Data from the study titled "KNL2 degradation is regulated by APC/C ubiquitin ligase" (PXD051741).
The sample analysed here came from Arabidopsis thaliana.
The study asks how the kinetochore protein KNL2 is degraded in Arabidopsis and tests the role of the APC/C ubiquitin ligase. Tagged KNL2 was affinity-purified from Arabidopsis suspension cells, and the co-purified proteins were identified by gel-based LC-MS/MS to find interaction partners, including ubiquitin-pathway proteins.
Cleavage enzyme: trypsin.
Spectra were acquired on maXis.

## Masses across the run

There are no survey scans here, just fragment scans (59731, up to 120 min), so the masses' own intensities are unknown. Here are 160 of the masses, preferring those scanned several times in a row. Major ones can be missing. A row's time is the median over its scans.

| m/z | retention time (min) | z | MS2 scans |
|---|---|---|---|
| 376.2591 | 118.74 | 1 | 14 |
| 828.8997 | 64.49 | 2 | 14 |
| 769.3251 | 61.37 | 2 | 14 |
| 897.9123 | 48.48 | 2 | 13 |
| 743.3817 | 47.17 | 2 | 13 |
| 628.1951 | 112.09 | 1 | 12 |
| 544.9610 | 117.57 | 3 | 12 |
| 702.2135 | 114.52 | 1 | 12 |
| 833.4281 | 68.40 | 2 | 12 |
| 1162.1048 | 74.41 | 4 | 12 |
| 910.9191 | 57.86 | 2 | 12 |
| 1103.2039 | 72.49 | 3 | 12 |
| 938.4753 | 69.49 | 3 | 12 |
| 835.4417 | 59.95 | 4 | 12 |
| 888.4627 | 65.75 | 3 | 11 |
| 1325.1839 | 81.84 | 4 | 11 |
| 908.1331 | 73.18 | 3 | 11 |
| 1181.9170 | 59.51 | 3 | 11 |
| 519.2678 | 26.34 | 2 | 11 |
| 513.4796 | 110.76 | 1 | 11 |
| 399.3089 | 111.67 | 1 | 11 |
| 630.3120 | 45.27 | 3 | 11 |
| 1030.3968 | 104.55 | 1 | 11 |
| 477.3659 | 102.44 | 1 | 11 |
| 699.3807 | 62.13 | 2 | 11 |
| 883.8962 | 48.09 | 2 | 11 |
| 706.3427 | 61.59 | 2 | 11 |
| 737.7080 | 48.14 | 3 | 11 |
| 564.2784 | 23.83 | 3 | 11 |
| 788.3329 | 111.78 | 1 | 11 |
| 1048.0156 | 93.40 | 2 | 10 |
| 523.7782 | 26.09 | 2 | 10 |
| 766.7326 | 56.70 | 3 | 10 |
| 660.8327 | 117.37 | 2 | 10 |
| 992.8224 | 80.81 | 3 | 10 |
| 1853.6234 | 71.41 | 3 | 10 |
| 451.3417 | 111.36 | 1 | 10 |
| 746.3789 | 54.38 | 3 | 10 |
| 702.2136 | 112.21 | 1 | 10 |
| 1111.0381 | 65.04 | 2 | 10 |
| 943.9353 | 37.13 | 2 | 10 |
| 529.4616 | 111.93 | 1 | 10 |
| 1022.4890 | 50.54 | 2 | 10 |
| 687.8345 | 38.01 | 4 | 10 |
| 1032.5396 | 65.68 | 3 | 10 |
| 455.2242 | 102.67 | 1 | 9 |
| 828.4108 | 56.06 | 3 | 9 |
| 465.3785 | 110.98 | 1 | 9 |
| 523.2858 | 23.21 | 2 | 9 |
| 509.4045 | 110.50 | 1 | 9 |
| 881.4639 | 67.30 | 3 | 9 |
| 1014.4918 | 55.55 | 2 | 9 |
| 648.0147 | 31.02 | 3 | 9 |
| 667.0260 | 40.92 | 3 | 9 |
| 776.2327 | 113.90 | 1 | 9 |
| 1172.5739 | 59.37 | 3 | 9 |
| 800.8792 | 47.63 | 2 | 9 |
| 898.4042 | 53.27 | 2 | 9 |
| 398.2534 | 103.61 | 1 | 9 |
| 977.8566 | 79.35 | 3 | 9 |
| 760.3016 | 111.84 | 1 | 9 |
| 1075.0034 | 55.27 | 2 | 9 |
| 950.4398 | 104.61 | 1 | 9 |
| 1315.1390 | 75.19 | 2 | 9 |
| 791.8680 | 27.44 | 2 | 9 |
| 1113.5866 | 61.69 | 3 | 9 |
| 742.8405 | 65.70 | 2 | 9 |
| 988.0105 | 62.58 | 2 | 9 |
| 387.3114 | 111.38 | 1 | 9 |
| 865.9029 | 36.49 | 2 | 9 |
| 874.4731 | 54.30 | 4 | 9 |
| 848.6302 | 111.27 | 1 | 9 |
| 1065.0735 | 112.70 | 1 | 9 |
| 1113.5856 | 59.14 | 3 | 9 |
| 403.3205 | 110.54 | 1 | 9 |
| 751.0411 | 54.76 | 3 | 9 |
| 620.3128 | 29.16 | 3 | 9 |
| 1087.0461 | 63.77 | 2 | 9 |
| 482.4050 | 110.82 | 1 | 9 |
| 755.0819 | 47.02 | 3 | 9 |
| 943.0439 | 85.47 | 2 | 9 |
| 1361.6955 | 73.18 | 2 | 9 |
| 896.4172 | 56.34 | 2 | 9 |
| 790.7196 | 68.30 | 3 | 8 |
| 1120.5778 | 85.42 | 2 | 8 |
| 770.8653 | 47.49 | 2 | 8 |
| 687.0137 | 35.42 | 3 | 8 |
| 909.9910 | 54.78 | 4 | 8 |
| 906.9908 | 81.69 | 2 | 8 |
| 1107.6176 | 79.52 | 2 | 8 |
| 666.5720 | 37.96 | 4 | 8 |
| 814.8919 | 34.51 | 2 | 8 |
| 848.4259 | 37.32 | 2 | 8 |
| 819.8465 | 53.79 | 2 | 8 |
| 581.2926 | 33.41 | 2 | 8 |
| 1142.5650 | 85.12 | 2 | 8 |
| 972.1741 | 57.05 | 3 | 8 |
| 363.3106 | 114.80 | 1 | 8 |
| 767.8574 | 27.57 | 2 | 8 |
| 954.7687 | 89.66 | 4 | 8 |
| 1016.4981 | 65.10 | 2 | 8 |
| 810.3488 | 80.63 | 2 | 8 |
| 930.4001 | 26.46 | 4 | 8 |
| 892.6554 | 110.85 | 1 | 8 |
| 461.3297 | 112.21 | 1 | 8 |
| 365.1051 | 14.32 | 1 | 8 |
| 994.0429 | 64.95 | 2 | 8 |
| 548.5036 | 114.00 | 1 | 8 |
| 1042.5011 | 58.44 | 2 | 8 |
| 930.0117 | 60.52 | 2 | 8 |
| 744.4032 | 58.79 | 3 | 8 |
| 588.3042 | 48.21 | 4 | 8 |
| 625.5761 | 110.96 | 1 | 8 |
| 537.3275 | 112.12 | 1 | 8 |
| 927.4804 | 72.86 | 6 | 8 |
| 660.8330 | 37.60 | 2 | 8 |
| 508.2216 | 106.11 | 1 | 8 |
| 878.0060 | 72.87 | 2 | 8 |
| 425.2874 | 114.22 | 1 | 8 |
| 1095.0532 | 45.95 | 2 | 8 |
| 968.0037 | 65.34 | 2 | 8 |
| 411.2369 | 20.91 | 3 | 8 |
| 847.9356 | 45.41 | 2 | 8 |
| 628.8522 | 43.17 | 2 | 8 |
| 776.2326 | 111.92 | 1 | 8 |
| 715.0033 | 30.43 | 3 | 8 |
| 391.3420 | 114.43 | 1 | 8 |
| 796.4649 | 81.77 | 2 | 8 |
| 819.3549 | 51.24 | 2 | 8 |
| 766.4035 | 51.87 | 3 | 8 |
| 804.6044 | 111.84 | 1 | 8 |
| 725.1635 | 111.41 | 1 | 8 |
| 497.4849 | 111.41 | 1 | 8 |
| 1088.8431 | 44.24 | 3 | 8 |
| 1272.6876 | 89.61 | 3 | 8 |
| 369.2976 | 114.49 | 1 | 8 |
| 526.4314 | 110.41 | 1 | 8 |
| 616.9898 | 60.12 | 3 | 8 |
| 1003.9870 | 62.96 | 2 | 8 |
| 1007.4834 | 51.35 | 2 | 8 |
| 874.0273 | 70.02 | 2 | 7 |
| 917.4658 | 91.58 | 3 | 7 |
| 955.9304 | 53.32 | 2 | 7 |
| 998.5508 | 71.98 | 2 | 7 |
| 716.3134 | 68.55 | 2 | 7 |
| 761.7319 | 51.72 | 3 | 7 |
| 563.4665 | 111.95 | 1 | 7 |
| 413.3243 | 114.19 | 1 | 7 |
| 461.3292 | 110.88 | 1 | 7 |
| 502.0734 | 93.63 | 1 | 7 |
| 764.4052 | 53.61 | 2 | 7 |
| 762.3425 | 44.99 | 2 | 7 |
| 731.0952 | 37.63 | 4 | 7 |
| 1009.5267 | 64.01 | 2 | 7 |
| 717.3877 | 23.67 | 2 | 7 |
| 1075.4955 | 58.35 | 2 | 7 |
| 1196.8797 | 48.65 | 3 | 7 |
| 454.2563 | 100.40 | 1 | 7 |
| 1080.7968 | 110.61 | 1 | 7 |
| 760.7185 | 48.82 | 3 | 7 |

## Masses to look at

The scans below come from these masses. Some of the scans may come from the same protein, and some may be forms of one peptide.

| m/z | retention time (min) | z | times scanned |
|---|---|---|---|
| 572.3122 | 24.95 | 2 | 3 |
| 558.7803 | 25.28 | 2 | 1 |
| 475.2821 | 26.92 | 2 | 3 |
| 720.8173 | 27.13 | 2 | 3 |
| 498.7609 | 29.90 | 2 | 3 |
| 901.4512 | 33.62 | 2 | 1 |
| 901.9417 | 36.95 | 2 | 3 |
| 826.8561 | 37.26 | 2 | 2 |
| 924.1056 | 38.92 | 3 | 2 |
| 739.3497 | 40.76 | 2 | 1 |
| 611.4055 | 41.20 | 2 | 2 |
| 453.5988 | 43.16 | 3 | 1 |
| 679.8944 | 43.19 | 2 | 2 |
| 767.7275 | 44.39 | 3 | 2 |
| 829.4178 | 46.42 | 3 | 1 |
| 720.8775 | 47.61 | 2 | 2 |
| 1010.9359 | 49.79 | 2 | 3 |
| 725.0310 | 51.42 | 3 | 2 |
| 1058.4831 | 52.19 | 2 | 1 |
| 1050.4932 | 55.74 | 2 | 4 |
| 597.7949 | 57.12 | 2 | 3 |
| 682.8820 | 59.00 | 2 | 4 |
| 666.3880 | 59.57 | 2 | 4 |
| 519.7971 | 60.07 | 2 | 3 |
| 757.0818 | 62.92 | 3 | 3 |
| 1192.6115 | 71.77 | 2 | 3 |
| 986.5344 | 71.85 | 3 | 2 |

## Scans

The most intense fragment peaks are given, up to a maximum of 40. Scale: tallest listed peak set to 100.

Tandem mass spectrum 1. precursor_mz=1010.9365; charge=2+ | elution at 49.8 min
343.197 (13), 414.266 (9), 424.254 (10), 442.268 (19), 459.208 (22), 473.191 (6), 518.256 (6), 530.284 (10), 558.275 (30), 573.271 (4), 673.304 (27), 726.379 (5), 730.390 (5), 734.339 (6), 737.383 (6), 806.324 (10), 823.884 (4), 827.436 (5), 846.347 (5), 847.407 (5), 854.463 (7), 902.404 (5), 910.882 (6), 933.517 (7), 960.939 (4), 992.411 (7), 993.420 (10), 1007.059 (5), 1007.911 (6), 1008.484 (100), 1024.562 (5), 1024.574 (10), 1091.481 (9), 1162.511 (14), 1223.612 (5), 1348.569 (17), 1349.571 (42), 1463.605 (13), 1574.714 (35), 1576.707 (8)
Peptide matches:
- SLEEVDPC(+57.02)EDLTDDDIR | 0.99
Source protein: Dynamin-related protein 3A (DRP3A, Q8S944)
Labelled peaks:
ion	m/z
y4	518.256
y6	734.339
y7	847.407
y9	1091.481
y11	1348.569
y12	1463.605
y14^2+	846.347
y15^2+	910.882
b4	459.208
b5	558.275
b6	673.304
a5	530.284

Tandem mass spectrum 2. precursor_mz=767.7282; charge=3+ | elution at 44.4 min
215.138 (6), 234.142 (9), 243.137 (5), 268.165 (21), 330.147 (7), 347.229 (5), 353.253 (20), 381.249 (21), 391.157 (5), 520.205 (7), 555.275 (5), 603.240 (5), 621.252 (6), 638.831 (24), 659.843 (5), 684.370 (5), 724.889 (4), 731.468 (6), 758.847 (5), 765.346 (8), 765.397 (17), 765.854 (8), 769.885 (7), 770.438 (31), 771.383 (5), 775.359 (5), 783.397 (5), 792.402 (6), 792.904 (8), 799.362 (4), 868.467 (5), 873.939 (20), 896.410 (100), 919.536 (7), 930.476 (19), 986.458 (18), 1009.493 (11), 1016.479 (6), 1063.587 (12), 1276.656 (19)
Peptide matches:
- EIAQLYGTEVSLEAVEEHRK | 0.90
Source protein: Nodulin/glutamine synthase-like protein (NODGS, F4J9A0)
Labelled peaks:
ion	m/z
y7	868.467
y14^2+	792.402
y15^2+	873.939
y16^2+	930.476
b2	243.137
y14-H2O^2+	783.397
a2	215.138
y14^2+ iso1	792.904

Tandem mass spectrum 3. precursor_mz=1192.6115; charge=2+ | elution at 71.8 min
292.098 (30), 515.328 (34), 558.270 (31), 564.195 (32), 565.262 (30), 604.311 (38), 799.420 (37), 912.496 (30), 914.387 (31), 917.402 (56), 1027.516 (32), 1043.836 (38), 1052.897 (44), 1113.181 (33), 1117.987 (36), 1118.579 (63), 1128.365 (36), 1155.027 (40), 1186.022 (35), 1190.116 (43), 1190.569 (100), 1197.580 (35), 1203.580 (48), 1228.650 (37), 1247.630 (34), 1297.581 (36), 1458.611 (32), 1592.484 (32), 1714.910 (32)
Peptide matches:
- AAGATWIQLDEPVLVMDLEGQK | 0.60
Source protein: 5-methyltetrahydropteroyltriglutamate--homocysteine methyltransferase 1 (MS1, O50008), if the peptide is right
Labelled peaks:
ion	m/z
y11	1228.650
b6	558.270
b8	799.420
b9	912.496
b10	1027.516

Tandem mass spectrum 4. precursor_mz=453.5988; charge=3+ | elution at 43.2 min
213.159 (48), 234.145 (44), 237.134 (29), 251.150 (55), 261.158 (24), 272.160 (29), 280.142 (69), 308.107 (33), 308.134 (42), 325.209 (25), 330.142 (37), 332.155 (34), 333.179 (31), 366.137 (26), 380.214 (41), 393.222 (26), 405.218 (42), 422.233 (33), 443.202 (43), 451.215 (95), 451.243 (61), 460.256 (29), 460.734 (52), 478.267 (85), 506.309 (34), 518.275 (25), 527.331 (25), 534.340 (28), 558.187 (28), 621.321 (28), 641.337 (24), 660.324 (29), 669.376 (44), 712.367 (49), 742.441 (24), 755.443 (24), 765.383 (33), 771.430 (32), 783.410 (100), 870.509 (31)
Peptide matches:
- IVLLHAAYPFSK | 0.99
Source protein: Nodulin/glutamine synthase-like protein (NODGS, F4J9A0)
Labelled peaks:
ion	m/z
y2	234.145
y4	478.267
y5	641.337
y6	712.367
y7	783.410
y8^2+	460.734
b2	213.159
y4-H2O	460.256
y7-H2O	765.383
int HAA	280.142
int LHAA	393.222
int HAAY	443.202

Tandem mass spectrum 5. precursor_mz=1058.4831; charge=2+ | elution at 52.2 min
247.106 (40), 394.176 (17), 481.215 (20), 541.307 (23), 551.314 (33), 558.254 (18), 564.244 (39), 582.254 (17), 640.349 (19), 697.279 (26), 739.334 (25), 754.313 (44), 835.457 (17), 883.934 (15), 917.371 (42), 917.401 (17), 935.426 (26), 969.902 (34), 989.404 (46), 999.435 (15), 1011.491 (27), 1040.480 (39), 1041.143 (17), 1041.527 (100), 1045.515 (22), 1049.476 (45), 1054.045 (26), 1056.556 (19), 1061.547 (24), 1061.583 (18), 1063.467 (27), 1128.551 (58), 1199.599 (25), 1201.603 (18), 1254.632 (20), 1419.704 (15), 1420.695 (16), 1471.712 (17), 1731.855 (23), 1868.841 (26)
Peptide matches:
- VM(+15.99)FSTDGYASPETYYLGAK | 0.99
Source protein: Nodulin/glutamine synthase-like protein (NODGS, F4J9A0)
Labelled peaks:
ion	m/z
y5	551.314
y9	1041.527
y10	1128.551
y11	1199.599
y13	1419.704
y17^2+	935.426
b3	394.176
b4	481.215
b5	582.254
b6	697.279
b7	754.313
b8	917.371
b5-H2O	564.244
precursor-H2O^2+	1049.476

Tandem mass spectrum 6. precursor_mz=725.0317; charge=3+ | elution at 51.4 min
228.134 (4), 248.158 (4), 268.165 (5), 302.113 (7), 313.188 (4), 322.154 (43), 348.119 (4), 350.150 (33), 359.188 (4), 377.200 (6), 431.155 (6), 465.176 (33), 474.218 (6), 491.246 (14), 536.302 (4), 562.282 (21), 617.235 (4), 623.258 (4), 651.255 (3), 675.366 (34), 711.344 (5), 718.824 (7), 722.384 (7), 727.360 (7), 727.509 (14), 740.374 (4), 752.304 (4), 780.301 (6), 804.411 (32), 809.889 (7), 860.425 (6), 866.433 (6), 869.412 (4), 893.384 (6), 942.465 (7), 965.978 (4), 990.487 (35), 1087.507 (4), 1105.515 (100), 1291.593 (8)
Compared with scan 2, the neutral mass is about 128.09 Da lighter. Shifted by that mass, divided by the ion's charge: that scan's y7 to 740.374 (y6 here), y15^2+ to 809.889 (y14^2+ here), y16^2+ to 866.433 (y15^2+ here).
Peptide matches:
- EIAQLYGTEVSLEAVEEHR | 0.90
Source protein: Nodulin/glutamine synthase-like protein (NODGS, F4J9A0)
Labelled peaks:
ion	m/z
y6	740.374
y7	869.412
y14^2+	809.889
y15^2+	866.433
y17^2+	965.978

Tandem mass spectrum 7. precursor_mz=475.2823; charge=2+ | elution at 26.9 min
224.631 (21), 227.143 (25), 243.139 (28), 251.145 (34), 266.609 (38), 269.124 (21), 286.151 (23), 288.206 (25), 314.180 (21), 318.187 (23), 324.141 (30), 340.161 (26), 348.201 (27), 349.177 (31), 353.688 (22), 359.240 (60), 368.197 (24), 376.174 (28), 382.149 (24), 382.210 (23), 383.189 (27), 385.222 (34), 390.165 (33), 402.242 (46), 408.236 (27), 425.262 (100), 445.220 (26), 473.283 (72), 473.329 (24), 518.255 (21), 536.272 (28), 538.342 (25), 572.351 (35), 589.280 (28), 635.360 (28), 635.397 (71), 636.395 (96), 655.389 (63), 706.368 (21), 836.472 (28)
Peptide matches:
- LSNPLHLR | 0.99
Source protein: Nodulin/glutamine synthase-like protein (NODGS, F4J9A0)
Labelled peaks:
ion	m/z
y2	288.206
y3	425.262
y4	538.342
y5	635.397
y7	836.472
y3-NH3	408.236

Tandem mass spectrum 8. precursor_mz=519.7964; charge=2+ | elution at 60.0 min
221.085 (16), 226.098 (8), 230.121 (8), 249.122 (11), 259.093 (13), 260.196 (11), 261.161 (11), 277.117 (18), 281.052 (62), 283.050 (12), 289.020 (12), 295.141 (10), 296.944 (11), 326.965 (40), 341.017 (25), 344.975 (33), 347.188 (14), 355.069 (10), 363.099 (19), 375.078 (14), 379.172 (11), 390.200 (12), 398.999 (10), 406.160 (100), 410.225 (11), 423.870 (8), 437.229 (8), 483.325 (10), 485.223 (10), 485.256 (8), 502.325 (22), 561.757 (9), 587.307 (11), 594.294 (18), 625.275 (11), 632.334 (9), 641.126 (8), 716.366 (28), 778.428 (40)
Peptide matches:
- FIFEELIK | 0.45
Source protein: Dynamin-related protein 3A (DRP3A, Q8S944), if the peptide is right
Labelled peaks:
ion	m/z
y2	260.196
y4	502.325
y6	778.428
b2	261.161

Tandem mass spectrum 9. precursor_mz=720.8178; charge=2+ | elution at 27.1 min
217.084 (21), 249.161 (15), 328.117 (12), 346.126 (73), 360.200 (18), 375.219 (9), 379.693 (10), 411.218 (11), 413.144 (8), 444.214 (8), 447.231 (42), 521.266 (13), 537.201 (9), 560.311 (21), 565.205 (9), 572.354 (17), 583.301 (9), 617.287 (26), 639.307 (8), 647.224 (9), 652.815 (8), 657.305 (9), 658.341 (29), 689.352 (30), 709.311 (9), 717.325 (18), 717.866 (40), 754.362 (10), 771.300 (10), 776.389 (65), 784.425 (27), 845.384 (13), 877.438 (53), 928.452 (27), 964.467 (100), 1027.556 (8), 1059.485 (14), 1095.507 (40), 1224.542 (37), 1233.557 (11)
Peptide matches:
- SEEMSTSELSGGAR | 0.99
Source protein: Dynamin-related protein 3A (DRP3A, Q8S944)
Labelled peaks:
ion	m/z
y4	360.200
y5	447.231
y6	560.311
y7	689.352
y8	776.389
y9	877.438
y10	964.467
y11	1095.507
y12	1224.542
b2	217.084
b3	346.126
y8-H2O^2+	379.693
b3-H2O	328.117
b6-H2O	647.224

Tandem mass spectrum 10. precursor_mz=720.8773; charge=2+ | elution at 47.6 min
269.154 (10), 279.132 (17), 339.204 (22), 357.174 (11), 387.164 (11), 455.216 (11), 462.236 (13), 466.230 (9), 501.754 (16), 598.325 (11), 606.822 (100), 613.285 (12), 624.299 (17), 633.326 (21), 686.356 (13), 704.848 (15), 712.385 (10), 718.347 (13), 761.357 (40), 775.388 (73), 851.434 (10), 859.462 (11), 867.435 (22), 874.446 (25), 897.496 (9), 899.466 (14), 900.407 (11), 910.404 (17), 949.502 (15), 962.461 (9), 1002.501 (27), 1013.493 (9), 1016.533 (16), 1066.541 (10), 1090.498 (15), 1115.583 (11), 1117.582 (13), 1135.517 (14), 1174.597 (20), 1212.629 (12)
Peptide matches:
- DLPLQIHTGFGDK | 0.99
Source protein: Nodulin/glutamine synthase-like protein (NODGS, F4J9A0)
Labelled peaks:
ion	m/z
y4	466.230
y6	624.299
y7	761.357
y8	874.446
y9	1002.501
y9^2+	501.754
y10	1115.583
y11	1212.629
y11^2+	606.822
int PLQ	339.204

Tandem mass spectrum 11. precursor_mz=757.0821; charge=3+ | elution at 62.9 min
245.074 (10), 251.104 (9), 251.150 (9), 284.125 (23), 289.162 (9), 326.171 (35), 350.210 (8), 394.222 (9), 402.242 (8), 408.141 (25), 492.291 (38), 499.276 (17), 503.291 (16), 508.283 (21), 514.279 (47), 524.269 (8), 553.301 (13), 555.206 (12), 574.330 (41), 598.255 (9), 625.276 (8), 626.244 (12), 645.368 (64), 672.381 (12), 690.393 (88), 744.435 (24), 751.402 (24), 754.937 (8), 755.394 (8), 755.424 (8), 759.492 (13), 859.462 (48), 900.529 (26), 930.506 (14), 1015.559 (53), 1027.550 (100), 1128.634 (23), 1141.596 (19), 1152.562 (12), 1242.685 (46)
Peptide matches:
- HLQLPTPIDINPADVAATLNR | 0.99
Source protein: Nodulin/glutamine synthase-like protein (NODGS, F4J9A0)
Labelled peaks:
ion	m/z
y2	289.162
y3	402.242
y4	503.291
y5	574.330
y6	645.368
y7	744.435
y8	859.462
y9	930.506
y10	1027.550
y10^2+	514.279
y11	1141.596
b2	251.150
b4	492.291
b6	690.393
b7^2+	394.222
b8	900.529
b9	1015.559
b9^2+	508.283
b10	1128.634
b11	1242.685
b6-H2O	672.381
b9-H2O^2+	499.276
precursor-NH3^3+	751.402
int PAD	284.125
int PID	326.171
int PTPID	524.269
int PIDIN	553.301

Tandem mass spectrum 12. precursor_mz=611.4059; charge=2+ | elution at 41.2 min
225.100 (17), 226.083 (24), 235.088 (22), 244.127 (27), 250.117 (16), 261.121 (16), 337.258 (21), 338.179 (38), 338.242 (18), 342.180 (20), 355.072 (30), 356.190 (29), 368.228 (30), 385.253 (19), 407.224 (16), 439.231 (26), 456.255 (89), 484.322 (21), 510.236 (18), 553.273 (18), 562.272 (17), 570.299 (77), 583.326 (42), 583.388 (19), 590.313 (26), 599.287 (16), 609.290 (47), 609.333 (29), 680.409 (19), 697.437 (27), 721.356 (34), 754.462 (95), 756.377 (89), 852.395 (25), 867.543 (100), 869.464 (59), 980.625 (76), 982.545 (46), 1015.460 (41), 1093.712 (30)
Peptide matches:
- KLLLGNVVPLR | 0.99
Source protein: Dynamin-related protein 3A (DRP3A, Q8S944)
Labelled peaks:
ion	m/z
y3	385.253
y4	484.322
y5	583.388
y6	697.437
y7	754.462
y8	867.543
y9	980.625
y10	1093.712
y3-NH3	368.228
y6-NH3	680.409
b3-H2O	337.258
b3-NH3	338.242

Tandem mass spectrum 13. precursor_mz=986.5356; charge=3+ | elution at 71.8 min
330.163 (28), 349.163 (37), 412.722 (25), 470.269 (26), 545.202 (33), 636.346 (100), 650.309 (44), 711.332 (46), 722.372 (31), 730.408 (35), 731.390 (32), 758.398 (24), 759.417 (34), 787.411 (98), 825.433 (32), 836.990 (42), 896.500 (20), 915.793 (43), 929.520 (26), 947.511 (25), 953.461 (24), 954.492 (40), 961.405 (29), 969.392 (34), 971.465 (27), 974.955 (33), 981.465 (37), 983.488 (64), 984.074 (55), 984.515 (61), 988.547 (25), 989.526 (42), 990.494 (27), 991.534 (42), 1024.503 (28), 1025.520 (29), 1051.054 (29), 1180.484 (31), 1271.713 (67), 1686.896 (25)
Peptide matches:
- LQDIFAQLGSQSTIALPQVVVVGSQSSGK | 0.60
Source protein: Dynamin-related protein 3A (DRP3A, Q8S944), if the peptide is right
Labelled peaks:
ion	m/z
y7	650.309
y10	947.511
y13	1271.713
y13^2+	636.346
b4	470.269
b8	929.520
b16	1686.896

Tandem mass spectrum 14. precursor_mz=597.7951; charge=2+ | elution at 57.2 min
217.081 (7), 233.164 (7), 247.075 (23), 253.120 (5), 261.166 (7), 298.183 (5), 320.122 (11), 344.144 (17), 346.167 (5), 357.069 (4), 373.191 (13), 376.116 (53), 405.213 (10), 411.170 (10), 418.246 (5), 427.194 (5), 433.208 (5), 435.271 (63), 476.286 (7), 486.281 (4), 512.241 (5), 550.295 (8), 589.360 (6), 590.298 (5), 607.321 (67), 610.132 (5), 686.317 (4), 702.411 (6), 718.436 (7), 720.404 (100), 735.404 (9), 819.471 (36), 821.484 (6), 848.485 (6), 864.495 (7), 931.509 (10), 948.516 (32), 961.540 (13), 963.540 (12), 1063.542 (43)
Peptide matches:
- MDEVIGDFLR | 0.99
Source protein: Dynamin-related protein 3A (DRP3A, Q8S944)
Labelled peaks:
ion	m/z
y3	435.271
y4	550.295
y5	607.321
y6	720.404
y7	819.471
y8	948.516
y9	1063.542
b2	247.075
b3	376.116
y3-NH3	418.246
y5-NH3	590.298
int GDF	320.122
int DEV	344.144
int IGDF	433.208

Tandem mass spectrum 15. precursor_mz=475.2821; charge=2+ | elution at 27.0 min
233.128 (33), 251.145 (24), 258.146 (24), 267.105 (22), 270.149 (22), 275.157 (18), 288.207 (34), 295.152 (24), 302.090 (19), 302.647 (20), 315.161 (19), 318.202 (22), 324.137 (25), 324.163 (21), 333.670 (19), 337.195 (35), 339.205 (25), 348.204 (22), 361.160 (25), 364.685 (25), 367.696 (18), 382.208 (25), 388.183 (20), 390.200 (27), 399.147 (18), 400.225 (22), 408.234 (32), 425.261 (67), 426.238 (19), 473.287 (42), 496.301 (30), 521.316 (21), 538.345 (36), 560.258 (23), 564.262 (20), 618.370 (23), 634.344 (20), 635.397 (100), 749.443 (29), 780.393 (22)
Same precursor as scan 7 and at about the same time. Recurring here: that scan's y3, y4 and y5.
Peptide matches:
- LSNPLHLR | 0.99
Source protein: Nodulin/glutamine synthase-like protein (NODGS, F4J9A0)
Labelled peaks:
ion	m/z
y3	425.261
y4	538.345
y5	635.397
y5^2+	318.202
y6	749.443
b3	315.161
y3-NH3	408.234
y4-NH3	521.316
y5-NH3	618.370
int PLH	348.204

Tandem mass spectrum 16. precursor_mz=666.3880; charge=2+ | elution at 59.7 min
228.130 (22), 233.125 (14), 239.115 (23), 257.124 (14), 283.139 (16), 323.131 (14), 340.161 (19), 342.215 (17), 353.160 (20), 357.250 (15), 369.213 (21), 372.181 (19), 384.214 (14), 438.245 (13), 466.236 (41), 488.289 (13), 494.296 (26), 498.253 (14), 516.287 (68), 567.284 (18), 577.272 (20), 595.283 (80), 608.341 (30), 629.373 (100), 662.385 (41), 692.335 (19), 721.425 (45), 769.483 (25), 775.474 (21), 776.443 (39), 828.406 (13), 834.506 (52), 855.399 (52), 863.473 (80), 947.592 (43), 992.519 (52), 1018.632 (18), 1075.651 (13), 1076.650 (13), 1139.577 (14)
Peptide matches:
- AGQGALLLNFLSK | 0.99
Source protein: Dynamin-related protein 3A (DRP3A, Q8S944)
Labelled peaks:
ion	m/z
y4	494.296
y5	608.341
y6	721.425
y7	834.506
y8	947.592
y9	1018.632
y10	1075.651
b3	257.124
b3-H2O	239.115
int LLNF	488.289
y10 iso1	1076.650
Likely also present: THNLEPYFESFINNLR, 3+, precursor 665.33. Ions: b3 353.160, y4 516.287, b5 595.283, y5 629.373, b6 692.335, y6 776.443, b7 855.399, y7 863.473, y8 992.519

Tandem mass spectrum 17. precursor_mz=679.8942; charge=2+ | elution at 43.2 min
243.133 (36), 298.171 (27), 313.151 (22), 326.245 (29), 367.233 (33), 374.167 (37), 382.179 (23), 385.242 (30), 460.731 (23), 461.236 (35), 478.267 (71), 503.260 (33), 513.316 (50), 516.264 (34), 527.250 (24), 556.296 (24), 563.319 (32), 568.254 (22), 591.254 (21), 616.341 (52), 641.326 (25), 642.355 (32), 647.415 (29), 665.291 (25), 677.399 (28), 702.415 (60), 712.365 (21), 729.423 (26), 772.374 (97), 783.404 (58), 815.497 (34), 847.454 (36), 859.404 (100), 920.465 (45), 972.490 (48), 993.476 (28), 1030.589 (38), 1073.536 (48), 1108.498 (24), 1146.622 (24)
Same neutral mass as scan 4, in a different charge state and at about the same time. Shared peaks include scan 4's y4, y5, y6, y7 and y8^2+.
Peptide matches:
- IVLLHAAYPFSK | 0.99
Source protein: Nodulin/glutamine synthase-like protein (NODGS, F4J9A0)
Labelled peaks:
ion	m/z
y4	478.267
y5	641.326
y6	712.365
y7	783.404
y8	920.465
y8^2+	460.731
y10	1146.622
b3	326.245
b6	647.415
b10^2+	563.319
y4-NH3	461.236
Likely also present: GLLTLSPFHSER, 2+, precursor 678.87. Ions: b4 385.242, y6 772.374, y7 859.404, y8 972.490, y9 1073.536

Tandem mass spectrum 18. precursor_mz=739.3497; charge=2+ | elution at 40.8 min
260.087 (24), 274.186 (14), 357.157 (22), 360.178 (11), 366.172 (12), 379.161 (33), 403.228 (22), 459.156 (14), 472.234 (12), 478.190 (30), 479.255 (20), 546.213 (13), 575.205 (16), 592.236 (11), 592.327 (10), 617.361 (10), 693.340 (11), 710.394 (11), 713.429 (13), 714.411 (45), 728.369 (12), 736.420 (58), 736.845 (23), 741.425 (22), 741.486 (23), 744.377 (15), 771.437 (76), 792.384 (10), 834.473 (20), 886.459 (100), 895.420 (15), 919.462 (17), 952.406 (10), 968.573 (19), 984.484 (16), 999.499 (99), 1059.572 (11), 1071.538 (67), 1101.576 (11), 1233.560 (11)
Peptide matches: unassigned

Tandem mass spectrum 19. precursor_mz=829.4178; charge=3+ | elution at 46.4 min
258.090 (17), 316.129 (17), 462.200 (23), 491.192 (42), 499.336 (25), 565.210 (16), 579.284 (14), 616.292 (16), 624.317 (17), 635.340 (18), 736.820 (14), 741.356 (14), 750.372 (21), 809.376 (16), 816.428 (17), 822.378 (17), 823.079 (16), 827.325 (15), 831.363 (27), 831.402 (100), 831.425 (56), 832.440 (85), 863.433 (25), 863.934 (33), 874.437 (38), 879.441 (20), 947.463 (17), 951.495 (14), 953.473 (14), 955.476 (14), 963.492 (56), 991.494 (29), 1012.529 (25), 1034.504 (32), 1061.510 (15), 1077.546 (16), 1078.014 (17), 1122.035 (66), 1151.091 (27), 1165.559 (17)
Peptide matches:
- GQFEVSLGHTIASHAADNLVYTR | 0.90
Source protein: Nodulin/glutamine synthase-like protein (NODGS, F4J9A0)
Labelled peaks:
ion	m/z
y8	951.495
y16^2+	863.433
y18^2+	963.492
y20^2+	1077.546
y21^2+	1151.091
b4	462.200
b9	955.476
b3-NH3	316.129
y16^2+ iso1	863.934

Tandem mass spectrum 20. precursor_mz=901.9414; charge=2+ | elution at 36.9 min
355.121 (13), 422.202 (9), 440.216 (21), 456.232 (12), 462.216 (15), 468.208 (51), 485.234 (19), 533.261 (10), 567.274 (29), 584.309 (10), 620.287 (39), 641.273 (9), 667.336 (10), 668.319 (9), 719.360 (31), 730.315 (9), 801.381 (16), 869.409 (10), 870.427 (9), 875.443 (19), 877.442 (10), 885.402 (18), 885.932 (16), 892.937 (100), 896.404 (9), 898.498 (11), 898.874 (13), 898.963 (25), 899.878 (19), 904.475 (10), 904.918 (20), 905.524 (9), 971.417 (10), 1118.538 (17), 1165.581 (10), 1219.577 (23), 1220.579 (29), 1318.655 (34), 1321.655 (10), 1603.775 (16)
Peptide matches:
- QAN(+0.98)GIVTDQGVVSADAEK | 0.95
Source protein: Dynamin-related protein 3A (DRP3A, Q8S944)
Labelled peaks:
ion	m/z
y4	462.216
y5	533.261
y6	620.287
y7	719.360
y9	875.443
y11	1118.538
y12	1219.577
y13	1318.655
y16	1603.775
b5	485.234
b6	584.309
b4-NH3	355.121
b5-NH3	468.208
b6-NH3	567.274
b7-H2O	667.336
b7-NH3	668.319
b12-H2O	1165.581
precursor-H2O^2+	892.937
y12 iso1	1220.579

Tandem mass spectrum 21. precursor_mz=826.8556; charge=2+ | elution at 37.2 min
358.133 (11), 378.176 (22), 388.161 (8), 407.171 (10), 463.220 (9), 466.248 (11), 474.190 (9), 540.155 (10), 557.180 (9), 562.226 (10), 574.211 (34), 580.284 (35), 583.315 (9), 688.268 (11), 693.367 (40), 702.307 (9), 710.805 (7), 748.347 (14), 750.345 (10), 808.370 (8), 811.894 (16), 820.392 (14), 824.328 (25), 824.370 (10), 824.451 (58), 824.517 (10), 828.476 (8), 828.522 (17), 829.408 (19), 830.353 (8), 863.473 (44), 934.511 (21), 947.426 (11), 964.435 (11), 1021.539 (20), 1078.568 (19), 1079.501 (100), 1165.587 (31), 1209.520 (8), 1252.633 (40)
Peptide matches:
- SENNEPFSGLDGGDSK | 0.60
Source protein: SAP domain-containing protein (AXX17_At4g45060, A0A178V0X9), if the peptide is right
Labelled peaks:
ion	m/z
y5	463.220
y8	748.347
y11	1079.501
b5	574.211
y10-H2O	964.435
b5-NH3	557.180
int ENN	358.133

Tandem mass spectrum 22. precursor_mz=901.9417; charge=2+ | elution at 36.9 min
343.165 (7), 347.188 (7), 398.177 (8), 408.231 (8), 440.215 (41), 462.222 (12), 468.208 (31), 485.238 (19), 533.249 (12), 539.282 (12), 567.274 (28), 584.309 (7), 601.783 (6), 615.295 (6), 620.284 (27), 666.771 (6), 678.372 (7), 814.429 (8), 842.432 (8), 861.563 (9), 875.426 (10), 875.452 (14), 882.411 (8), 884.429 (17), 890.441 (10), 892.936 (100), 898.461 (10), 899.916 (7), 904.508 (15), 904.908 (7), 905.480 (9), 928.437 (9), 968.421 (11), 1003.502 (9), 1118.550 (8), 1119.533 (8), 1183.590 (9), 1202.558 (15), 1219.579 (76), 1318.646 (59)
Same precursor as scan 20 and at about the same time. Shared peaks include scan 20's b6, y4, y5, y6, y9, y11, y12 and y13.
Peptide matches:
- QAN(+0.98)GIVTDQGVVSADAEK | 0.99
Source protein: Dynamin-related protein 3A (DRP3A, Q8S944)
Labelled peaks:
ion	m/z
y3	347.188
y4	462.222
y5	533.249
y6	620.284
y9	875.452
y10	1003.502
y11	1118.550
y12	1219.579
y13	1318.646
b5	485.238
b6	584.309
b9	928.437
b12	1183.590
y12-NH3	1202.558
y12-NH3^2+	601.783
b5-NH3	468.208
b6-NH3	567.274
b10-NH3	968.421
precursor-H2O^2+	892.936

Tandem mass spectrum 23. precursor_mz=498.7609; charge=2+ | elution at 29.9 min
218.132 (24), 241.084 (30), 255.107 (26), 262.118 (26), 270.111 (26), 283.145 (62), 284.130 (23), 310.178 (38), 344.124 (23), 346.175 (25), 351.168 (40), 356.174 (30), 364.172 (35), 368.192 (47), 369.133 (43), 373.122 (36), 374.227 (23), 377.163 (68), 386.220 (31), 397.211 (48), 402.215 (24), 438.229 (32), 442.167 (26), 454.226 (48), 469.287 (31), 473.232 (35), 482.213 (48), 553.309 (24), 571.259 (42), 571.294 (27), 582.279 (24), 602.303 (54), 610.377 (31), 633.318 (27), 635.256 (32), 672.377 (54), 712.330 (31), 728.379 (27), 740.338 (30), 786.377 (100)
Peptide matches:
- LPGQFGSYK | 0.99
Source protein: Peptidase A1 domain-containing protein (AN1_LOCUS24503, A0A654G816)
Labelled peaks:
ion	m/z
y2	310.178
y3	397.211
y4	454.226
y7	786.377
y6-NH3	712.330
y6-H2O^2+	356.174

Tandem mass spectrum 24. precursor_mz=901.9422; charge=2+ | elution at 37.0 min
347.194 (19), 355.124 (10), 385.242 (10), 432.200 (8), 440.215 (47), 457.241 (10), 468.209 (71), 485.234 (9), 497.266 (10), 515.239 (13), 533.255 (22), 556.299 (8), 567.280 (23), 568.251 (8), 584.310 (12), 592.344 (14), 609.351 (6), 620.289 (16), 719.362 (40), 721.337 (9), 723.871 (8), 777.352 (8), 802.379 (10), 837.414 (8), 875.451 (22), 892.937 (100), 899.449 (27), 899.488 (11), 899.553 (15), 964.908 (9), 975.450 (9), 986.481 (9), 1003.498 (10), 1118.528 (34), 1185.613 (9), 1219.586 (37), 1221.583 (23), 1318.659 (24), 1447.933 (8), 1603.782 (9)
Same precursor as scan 22 and at about the same time. Shared peaks include that scan's y3, y5, y6, y9, y10, y11, y12 and y13.
Peptide matches:
- QAN(+0.98)GIVTDQGVVSADAEK | 0.95
Source protein: Dynamin-related protein 3A (DRP3A, Q8S944)
Labelled peaks:
ion	m/z
y3	347.194
y5	533.255
y6	620.289
y7	719.362
y9	875.451
y10	1003.498
y11	1118.528
y12	1219.586
y13	1318.659
y16	1603.782
y16^2+	802.379
b5	485.234
b6	584.310
y5-H2O	515.239
y10-NH3	986.481
b4-NH3	355.124
b5-NH3	468.209
b6-NH3	567.280
a5	457.241
precursor-H2O^2+	892.937

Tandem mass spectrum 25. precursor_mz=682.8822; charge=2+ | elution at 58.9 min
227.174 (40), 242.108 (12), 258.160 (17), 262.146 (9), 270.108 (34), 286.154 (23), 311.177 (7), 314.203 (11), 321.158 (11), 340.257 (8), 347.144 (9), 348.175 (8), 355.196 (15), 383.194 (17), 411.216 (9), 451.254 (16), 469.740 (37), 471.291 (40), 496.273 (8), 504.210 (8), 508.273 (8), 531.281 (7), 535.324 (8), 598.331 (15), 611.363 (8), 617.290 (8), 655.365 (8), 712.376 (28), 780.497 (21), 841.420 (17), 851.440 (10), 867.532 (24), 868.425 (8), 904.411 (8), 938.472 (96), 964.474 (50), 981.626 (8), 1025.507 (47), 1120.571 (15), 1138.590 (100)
Peptide matches:
- LILSPENYLFR | 0.99
Source protein: Peptidase A1 domain-containing protein (AN1_LOCUS24503, A0A654G816)
Labelled peaks:
ion	m/z
y4	598.331
y5	712.376
y6	841.420
y7	938.472
y7^2+	469.740
y8	1025.507
y9	1138.590
b2	227.174
b3	340.257
y5-NH3^2+	348.175
y9-H2O	1120.571
int PENY	504.210
int PENYL	617.290

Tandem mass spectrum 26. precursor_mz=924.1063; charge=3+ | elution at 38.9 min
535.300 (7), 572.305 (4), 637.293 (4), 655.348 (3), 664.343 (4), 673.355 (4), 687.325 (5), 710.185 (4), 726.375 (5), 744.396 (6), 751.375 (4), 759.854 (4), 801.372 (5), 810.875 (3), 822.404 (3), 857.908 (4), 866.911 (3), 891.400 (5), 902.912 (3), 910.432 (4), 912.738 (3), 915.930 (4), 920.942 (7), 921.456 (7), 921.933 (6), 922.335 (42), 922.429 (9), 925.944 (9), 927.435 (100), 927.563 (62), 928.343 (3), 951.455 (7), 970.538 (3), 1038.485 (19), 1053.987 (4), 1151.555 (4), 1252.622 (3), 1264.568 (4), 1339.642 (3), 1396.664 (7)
Peptide matches:
- TTRPSGNQWSSATGSTISEASEGGFVR | 0.90
Source protein: non-specific serine/threonine protein kinase (C24_LOCUS12725, A0A5S9XCI6)
Labelled peaks:
ion	m/z
y5	535.300
y6	664.343
y7	751.375
y8	822.404
y9	951.455
y10	1038.485
y11	1151.555
y12	1252.622
y13	1339.642
y14	1396.664
b12^2+	637.293
b15^2+	759.854
b17^2+	866.911
b18^2+	910.432
b21^2+	1053.987
b16-H2O^2+	801.372
b17-H2O^2+	857.908

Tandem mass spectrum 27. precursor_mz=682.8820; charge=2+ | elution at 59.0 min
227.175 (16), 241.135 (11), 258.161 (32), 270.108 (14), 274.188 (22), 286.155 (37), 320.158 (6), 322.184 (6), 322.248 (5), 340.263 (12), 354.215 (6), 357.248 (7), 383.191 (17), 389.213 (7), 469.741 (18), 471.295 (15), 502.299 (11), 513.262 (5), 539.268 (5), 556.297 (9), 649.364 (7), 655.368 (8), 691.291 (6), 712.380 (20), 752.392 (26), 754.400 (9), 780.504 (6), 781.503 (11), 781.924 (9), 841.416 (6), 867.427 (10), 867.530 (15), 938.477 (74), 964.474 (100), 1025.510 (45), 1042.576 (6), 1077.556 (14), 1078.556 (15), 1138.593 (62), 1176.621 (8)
Same precursor as scan 25 and at about the same time. The peaks in common include that scan's b2, b3, y5, y6, y7, y7^2+, y8 and y9.
Peptide matches:
- LILSPENYLFR | 0.99
Source protein: Peptidase A1 domain-containing protein (AN1_LOCUS24503, A0A654G816)
Labelled peaks:
ion	m/z
y2	322.184
y5	712.380
y6	841.416
y7	938.477
y7^2+	469.741
y8	1025.510
y8^2+	513.262
y9	1138.593
b2	227.175
b3	340.263
b3-H2O	322.248
Likely also present: WVLPDSYLDVR, 2+, precursor 681.86. Ions: y2 274.188, b2 286.155, y3 389.213, y4 502.299, y6 752.392, y7 867.427, y8 964.474, y9 1077.556

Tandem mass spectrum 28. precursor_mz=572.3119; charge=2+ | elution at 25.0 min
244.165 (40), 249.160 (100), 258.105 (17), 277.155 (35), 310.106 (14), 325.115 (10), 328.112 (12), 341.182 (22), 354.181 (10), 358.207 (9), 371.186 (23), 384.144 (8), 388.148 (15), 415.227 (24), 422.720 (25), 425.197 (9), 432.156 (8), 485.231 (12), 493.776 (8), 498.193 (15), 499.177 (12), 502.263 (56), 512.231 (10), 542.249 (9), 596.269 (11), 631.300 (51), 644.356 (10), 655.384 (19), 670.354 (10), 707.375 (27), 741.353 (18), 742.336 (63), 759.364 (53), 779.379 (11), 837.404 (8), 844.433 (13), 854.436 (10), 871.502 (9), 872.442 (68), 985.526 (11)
Peptide matches:
- LSVHGMVSSVK | 0.60
Source protein: Nodulin/glutamine synthase-like protein (NODGS, F4J9A0), if the peptide is right
Labelled peaks:
ion	m/z
y7	707.375
y8	844.433
y8^2+	422.720

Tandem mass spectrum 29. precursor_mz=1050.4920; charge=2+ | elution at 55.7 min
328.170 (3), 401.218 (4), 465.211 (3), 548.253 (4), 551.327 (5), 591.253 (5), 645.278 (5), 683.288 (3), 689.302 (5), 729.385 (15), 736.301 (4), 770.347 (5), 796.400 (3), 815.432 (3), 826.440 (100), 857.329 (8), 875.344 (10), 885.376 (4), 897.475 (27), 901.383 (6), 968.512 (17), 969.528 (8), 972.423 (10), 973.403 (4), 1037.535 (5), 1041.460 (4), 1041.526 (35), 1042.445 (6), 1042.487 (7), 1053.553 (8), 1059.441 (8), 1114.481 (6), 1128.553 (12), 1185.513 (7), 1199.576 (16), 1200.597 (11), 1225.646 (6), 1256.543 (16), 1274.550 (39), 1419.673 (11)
Compared with scan 5, the neutral mass is about 15.98 Da lighter. Recurring here: scan 5's y5, y9, y10, y11 and y13. Moved by the same mass: that scan's b8 to 901.383.
Peptide matches:
- VMFSTDGYASPETYYLGAK | 0.90
Source protein: Nodulin/glutamine synthase-like protein (NODGS, F4J9A0)
Labelled peaks:
ion	m/z
y5	551.327
y7	815.432
y9	1041.526
y10	1128.553
y11	1199.576
y13	1419.673
b4	465.211
b8	901.383
b9	972.423
b10	1059.441
b5-H2O	548.253
precursor-H2O^2+	1041.460
Likely also present: TEDDDLWGSIAAPPPATTSR, 2+, precursor 1050.50. Ions: y7 729.385, y8 826.440, b7 875.344, y9 897.475, y10 968.512, y13 1225.646, b12 1274.550

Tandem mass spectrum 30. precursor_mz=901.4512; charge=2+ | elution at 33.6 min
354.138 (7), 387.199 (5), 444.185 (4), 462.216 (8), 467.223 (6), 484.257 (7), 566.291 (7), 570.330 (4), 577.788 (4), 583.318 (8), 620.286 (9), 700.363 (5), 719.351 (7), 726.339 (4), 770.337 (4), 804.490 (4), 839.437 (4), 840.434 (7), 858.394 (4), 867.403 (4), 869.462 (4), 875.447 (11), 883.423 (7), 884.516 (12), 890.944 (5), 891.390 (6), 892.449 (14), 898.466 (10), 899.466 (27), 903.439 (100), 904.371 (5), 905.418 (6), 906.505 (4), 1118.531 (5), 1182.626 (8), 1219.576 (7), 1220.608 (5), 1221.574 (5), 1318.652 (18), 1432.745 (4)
Against scan 20, this peptide measures about 0.98 Da lighter. The peaks in common include scan 20's y4, y6, y7, y9, y11, y12 and y13. Moved by the same mass: scan 20's b5 to 484.257, b6 to 583.318.
Peptide matches:
- QANGIVTDQGVVSADAEK | 0.90
Source protein: Dynamin-related protein 3A (DRP3A, Q8S944)
Labelled peaks:
ion	m/z
y4	462.216
y6	620.286
y7	719.351
y9	875.447
y11	1118.531
y12	1219.576
y13	1318.652
b5	484.257
b6	583.318
b12	1182.626
b4-NH3	354.138
b5-NH3	467.223
b6-NH3	566.291
precursor-H2O^2+	892.449

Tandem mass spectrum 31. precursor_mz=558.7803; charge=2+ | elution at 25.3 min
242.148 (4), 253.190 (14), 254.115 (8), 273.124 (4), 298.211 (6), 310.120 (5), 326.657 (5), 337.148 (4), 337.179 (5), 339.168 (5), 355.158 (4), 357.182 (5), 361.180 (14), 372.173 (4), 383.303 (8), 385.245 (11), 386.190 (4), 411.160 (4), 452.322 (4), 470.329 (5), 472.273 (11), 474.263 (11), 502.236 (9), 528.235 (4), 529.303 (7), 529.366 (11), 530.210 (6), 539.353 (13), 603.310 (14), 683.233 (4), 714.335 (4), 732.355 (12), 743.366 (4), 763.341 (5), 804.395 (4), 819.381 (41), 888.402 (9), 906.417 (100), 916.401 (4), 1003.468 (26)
Peptide matches:
- IPSSEEIADR | 0.99
Source protein: 5-methyltetrahydropteroyltriglutamate--homocysteine methyltransferase 1 (MS1, O50008)
Labelled peaks:
ion	m/z
y3	361.180
y4	474.263
y5	603.310
y6	732.355
y7	819.381
y8	906.417
y9	1003.468
y9^2+	502.236
y2-NH3	273.124
y6-H2O	714.335
y8-H2O	888.402
int EEI	372.173
int PSSEE	530.210

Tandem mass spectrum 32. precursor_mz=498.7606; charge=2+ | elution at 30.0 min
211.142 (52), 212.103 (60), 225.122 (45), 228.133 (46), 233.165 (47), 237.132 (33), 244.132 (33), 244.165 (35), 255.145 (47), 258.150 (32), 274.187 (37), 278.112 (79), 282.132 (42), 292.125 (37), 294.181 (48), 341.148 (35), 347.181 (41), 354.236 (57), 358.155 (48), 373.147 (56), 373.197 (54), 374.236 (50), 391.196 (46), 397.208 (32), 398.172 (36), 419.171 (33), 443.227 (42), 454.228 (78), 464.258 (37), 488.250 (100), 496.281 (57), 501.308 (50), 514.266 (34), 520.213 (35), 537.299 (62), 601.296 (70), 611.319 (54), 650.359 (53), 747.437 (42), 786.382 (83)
The same precursor as scan 23 and at about the same time. Shared peaks include scan 23's y3, y4 and y7.
Peptide matches:
- LPGQFGSYK | 0.98
Source protein: Peptidase A1 domain-containing protein (AN1_LOCUS24503, A0A654G816)
Labelled peaks:
ion	m/z
y3	397.208
y4	454.228
y5	601.296
y7	786.382
b2	211.142

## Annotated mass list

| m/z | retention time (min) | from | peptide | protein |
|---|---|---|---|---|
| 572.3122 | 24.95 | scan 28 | LSVHGMVSSVK (uncertain) | NODGS, if the peptide is right |
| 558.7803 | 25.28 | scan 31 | IPSSEEIADR | MS1 |
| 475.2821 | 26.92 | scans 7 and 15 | LSNPLHLR | NODGS |
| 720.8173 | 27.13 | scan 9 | SEEMSTSELSGGAR | DRP3A |
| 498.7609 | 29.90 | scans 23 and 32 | LPGQFGSYK | Peptidase A1 domain-containing protein (A0A654G816) |
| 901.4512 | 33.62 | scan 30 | QANGIVTDQGVVSADAEK | DRP3A |
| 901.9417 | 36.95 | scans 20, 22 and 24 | QAN(+0.98)GIVTDQGVVSADAEK | DRP3A |
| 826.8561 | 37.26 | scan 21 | SENNEPFSGLDGGDSK (uncertain) | SAP domain-containing protein (A0A178V0X9), if the peptide is right |
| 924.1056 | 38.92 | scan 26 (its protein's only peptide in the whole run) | TTRPSGNQWSSATGSTISEASEGGFVR | non-specific serine/threonine protein kinase (A0A5S9XCI6) (rests on one peptide) |
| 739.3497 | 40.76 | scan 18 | unknown | - |
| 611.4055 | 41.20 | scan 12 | KLLLGNVVPLR | DRP3A |
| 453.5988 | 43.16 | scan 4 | IVLLHAAYPFSK | NODGS |
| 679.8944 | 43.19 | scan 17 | IVLLHAAYPFSK | NODGS |
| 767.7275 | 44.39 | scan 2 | EIAQLYGTEVSLEAVEEHRK | NODGS |
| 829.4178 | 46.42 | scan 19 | GQFEVSLGHTIASHAADNLVYTR | NODGS |
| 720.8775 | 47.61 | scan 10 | DLPLQIHTGFGDK | NODGS |
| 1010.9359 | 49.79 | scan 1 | SLEEVDPC(+57.02)EDLTDDDIR | DRP3A |
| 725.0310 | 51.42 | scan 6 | EIAQLYGTEVSLEAVEEHR | NODGS |
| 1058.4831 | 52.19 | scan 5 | VM(+15.99)FSTDGYASPETYYLGAK | NODGS |
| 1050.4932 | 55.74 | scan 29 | VMFSTDGYASPETYYLGAK | NODGS |
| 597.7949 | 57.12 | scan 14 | MDEVIGDFLR | DRP3A |
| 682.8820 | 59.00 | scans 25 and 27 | LILSPENYLFR | Peptidase A1 domain-containing protein (A0A654G816) |
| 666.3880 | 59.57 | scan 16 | AGQGALLLNFLSK | DRP3A |
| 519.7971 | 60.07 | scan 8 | FIFEELIK (only a guess) | DRP3A, if the peptide is right |
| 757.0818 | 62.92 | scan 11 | HLQLPTPIDINPADVAATLNR | NODGS |
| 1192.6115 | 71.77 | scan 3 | AAGATWIQLDEPVLVMDLEGQK (uncertain) | MS1, if the peptide is right |
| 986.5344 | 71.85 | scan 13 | LQDIFAQLGSQSTIALPQVVVVGSQSSGK (uncertain) | DRP3A, if the peptide is right |

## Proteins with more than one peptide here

- Scans 1, 9, 12, 14, 16, 20, 22, 24 and 30: 6 peptides of Dynamin-related protein 3A (DRP3A, Q8S944). These scans cover residues 254-264, 358-370, 383-396, 408-424, 492-501 and 580-597 of its 808 residues. Scans 8 and 13 may belong here too.
- Scans 2, 4, 5, 6, 7, 10, 11, 15, 17, 19 and 29: 8 peptides of Nodulin/glutamine synthase-like protein (NODGS, F4J9A0). These scans cover residues 59-78, 237-249, 255-262, 275-286, 330-348, 603-625 and 777-797 of its 852 residues. Scan 28 may belong here too.
- Scans 23, 25, 27 and 32: 2 peptides of Peptidase A1 domain-containing protein (AN1_LOCUS24503, A0A654G816). These scans cover residues 361-371 and 550-558 of its 633 residues.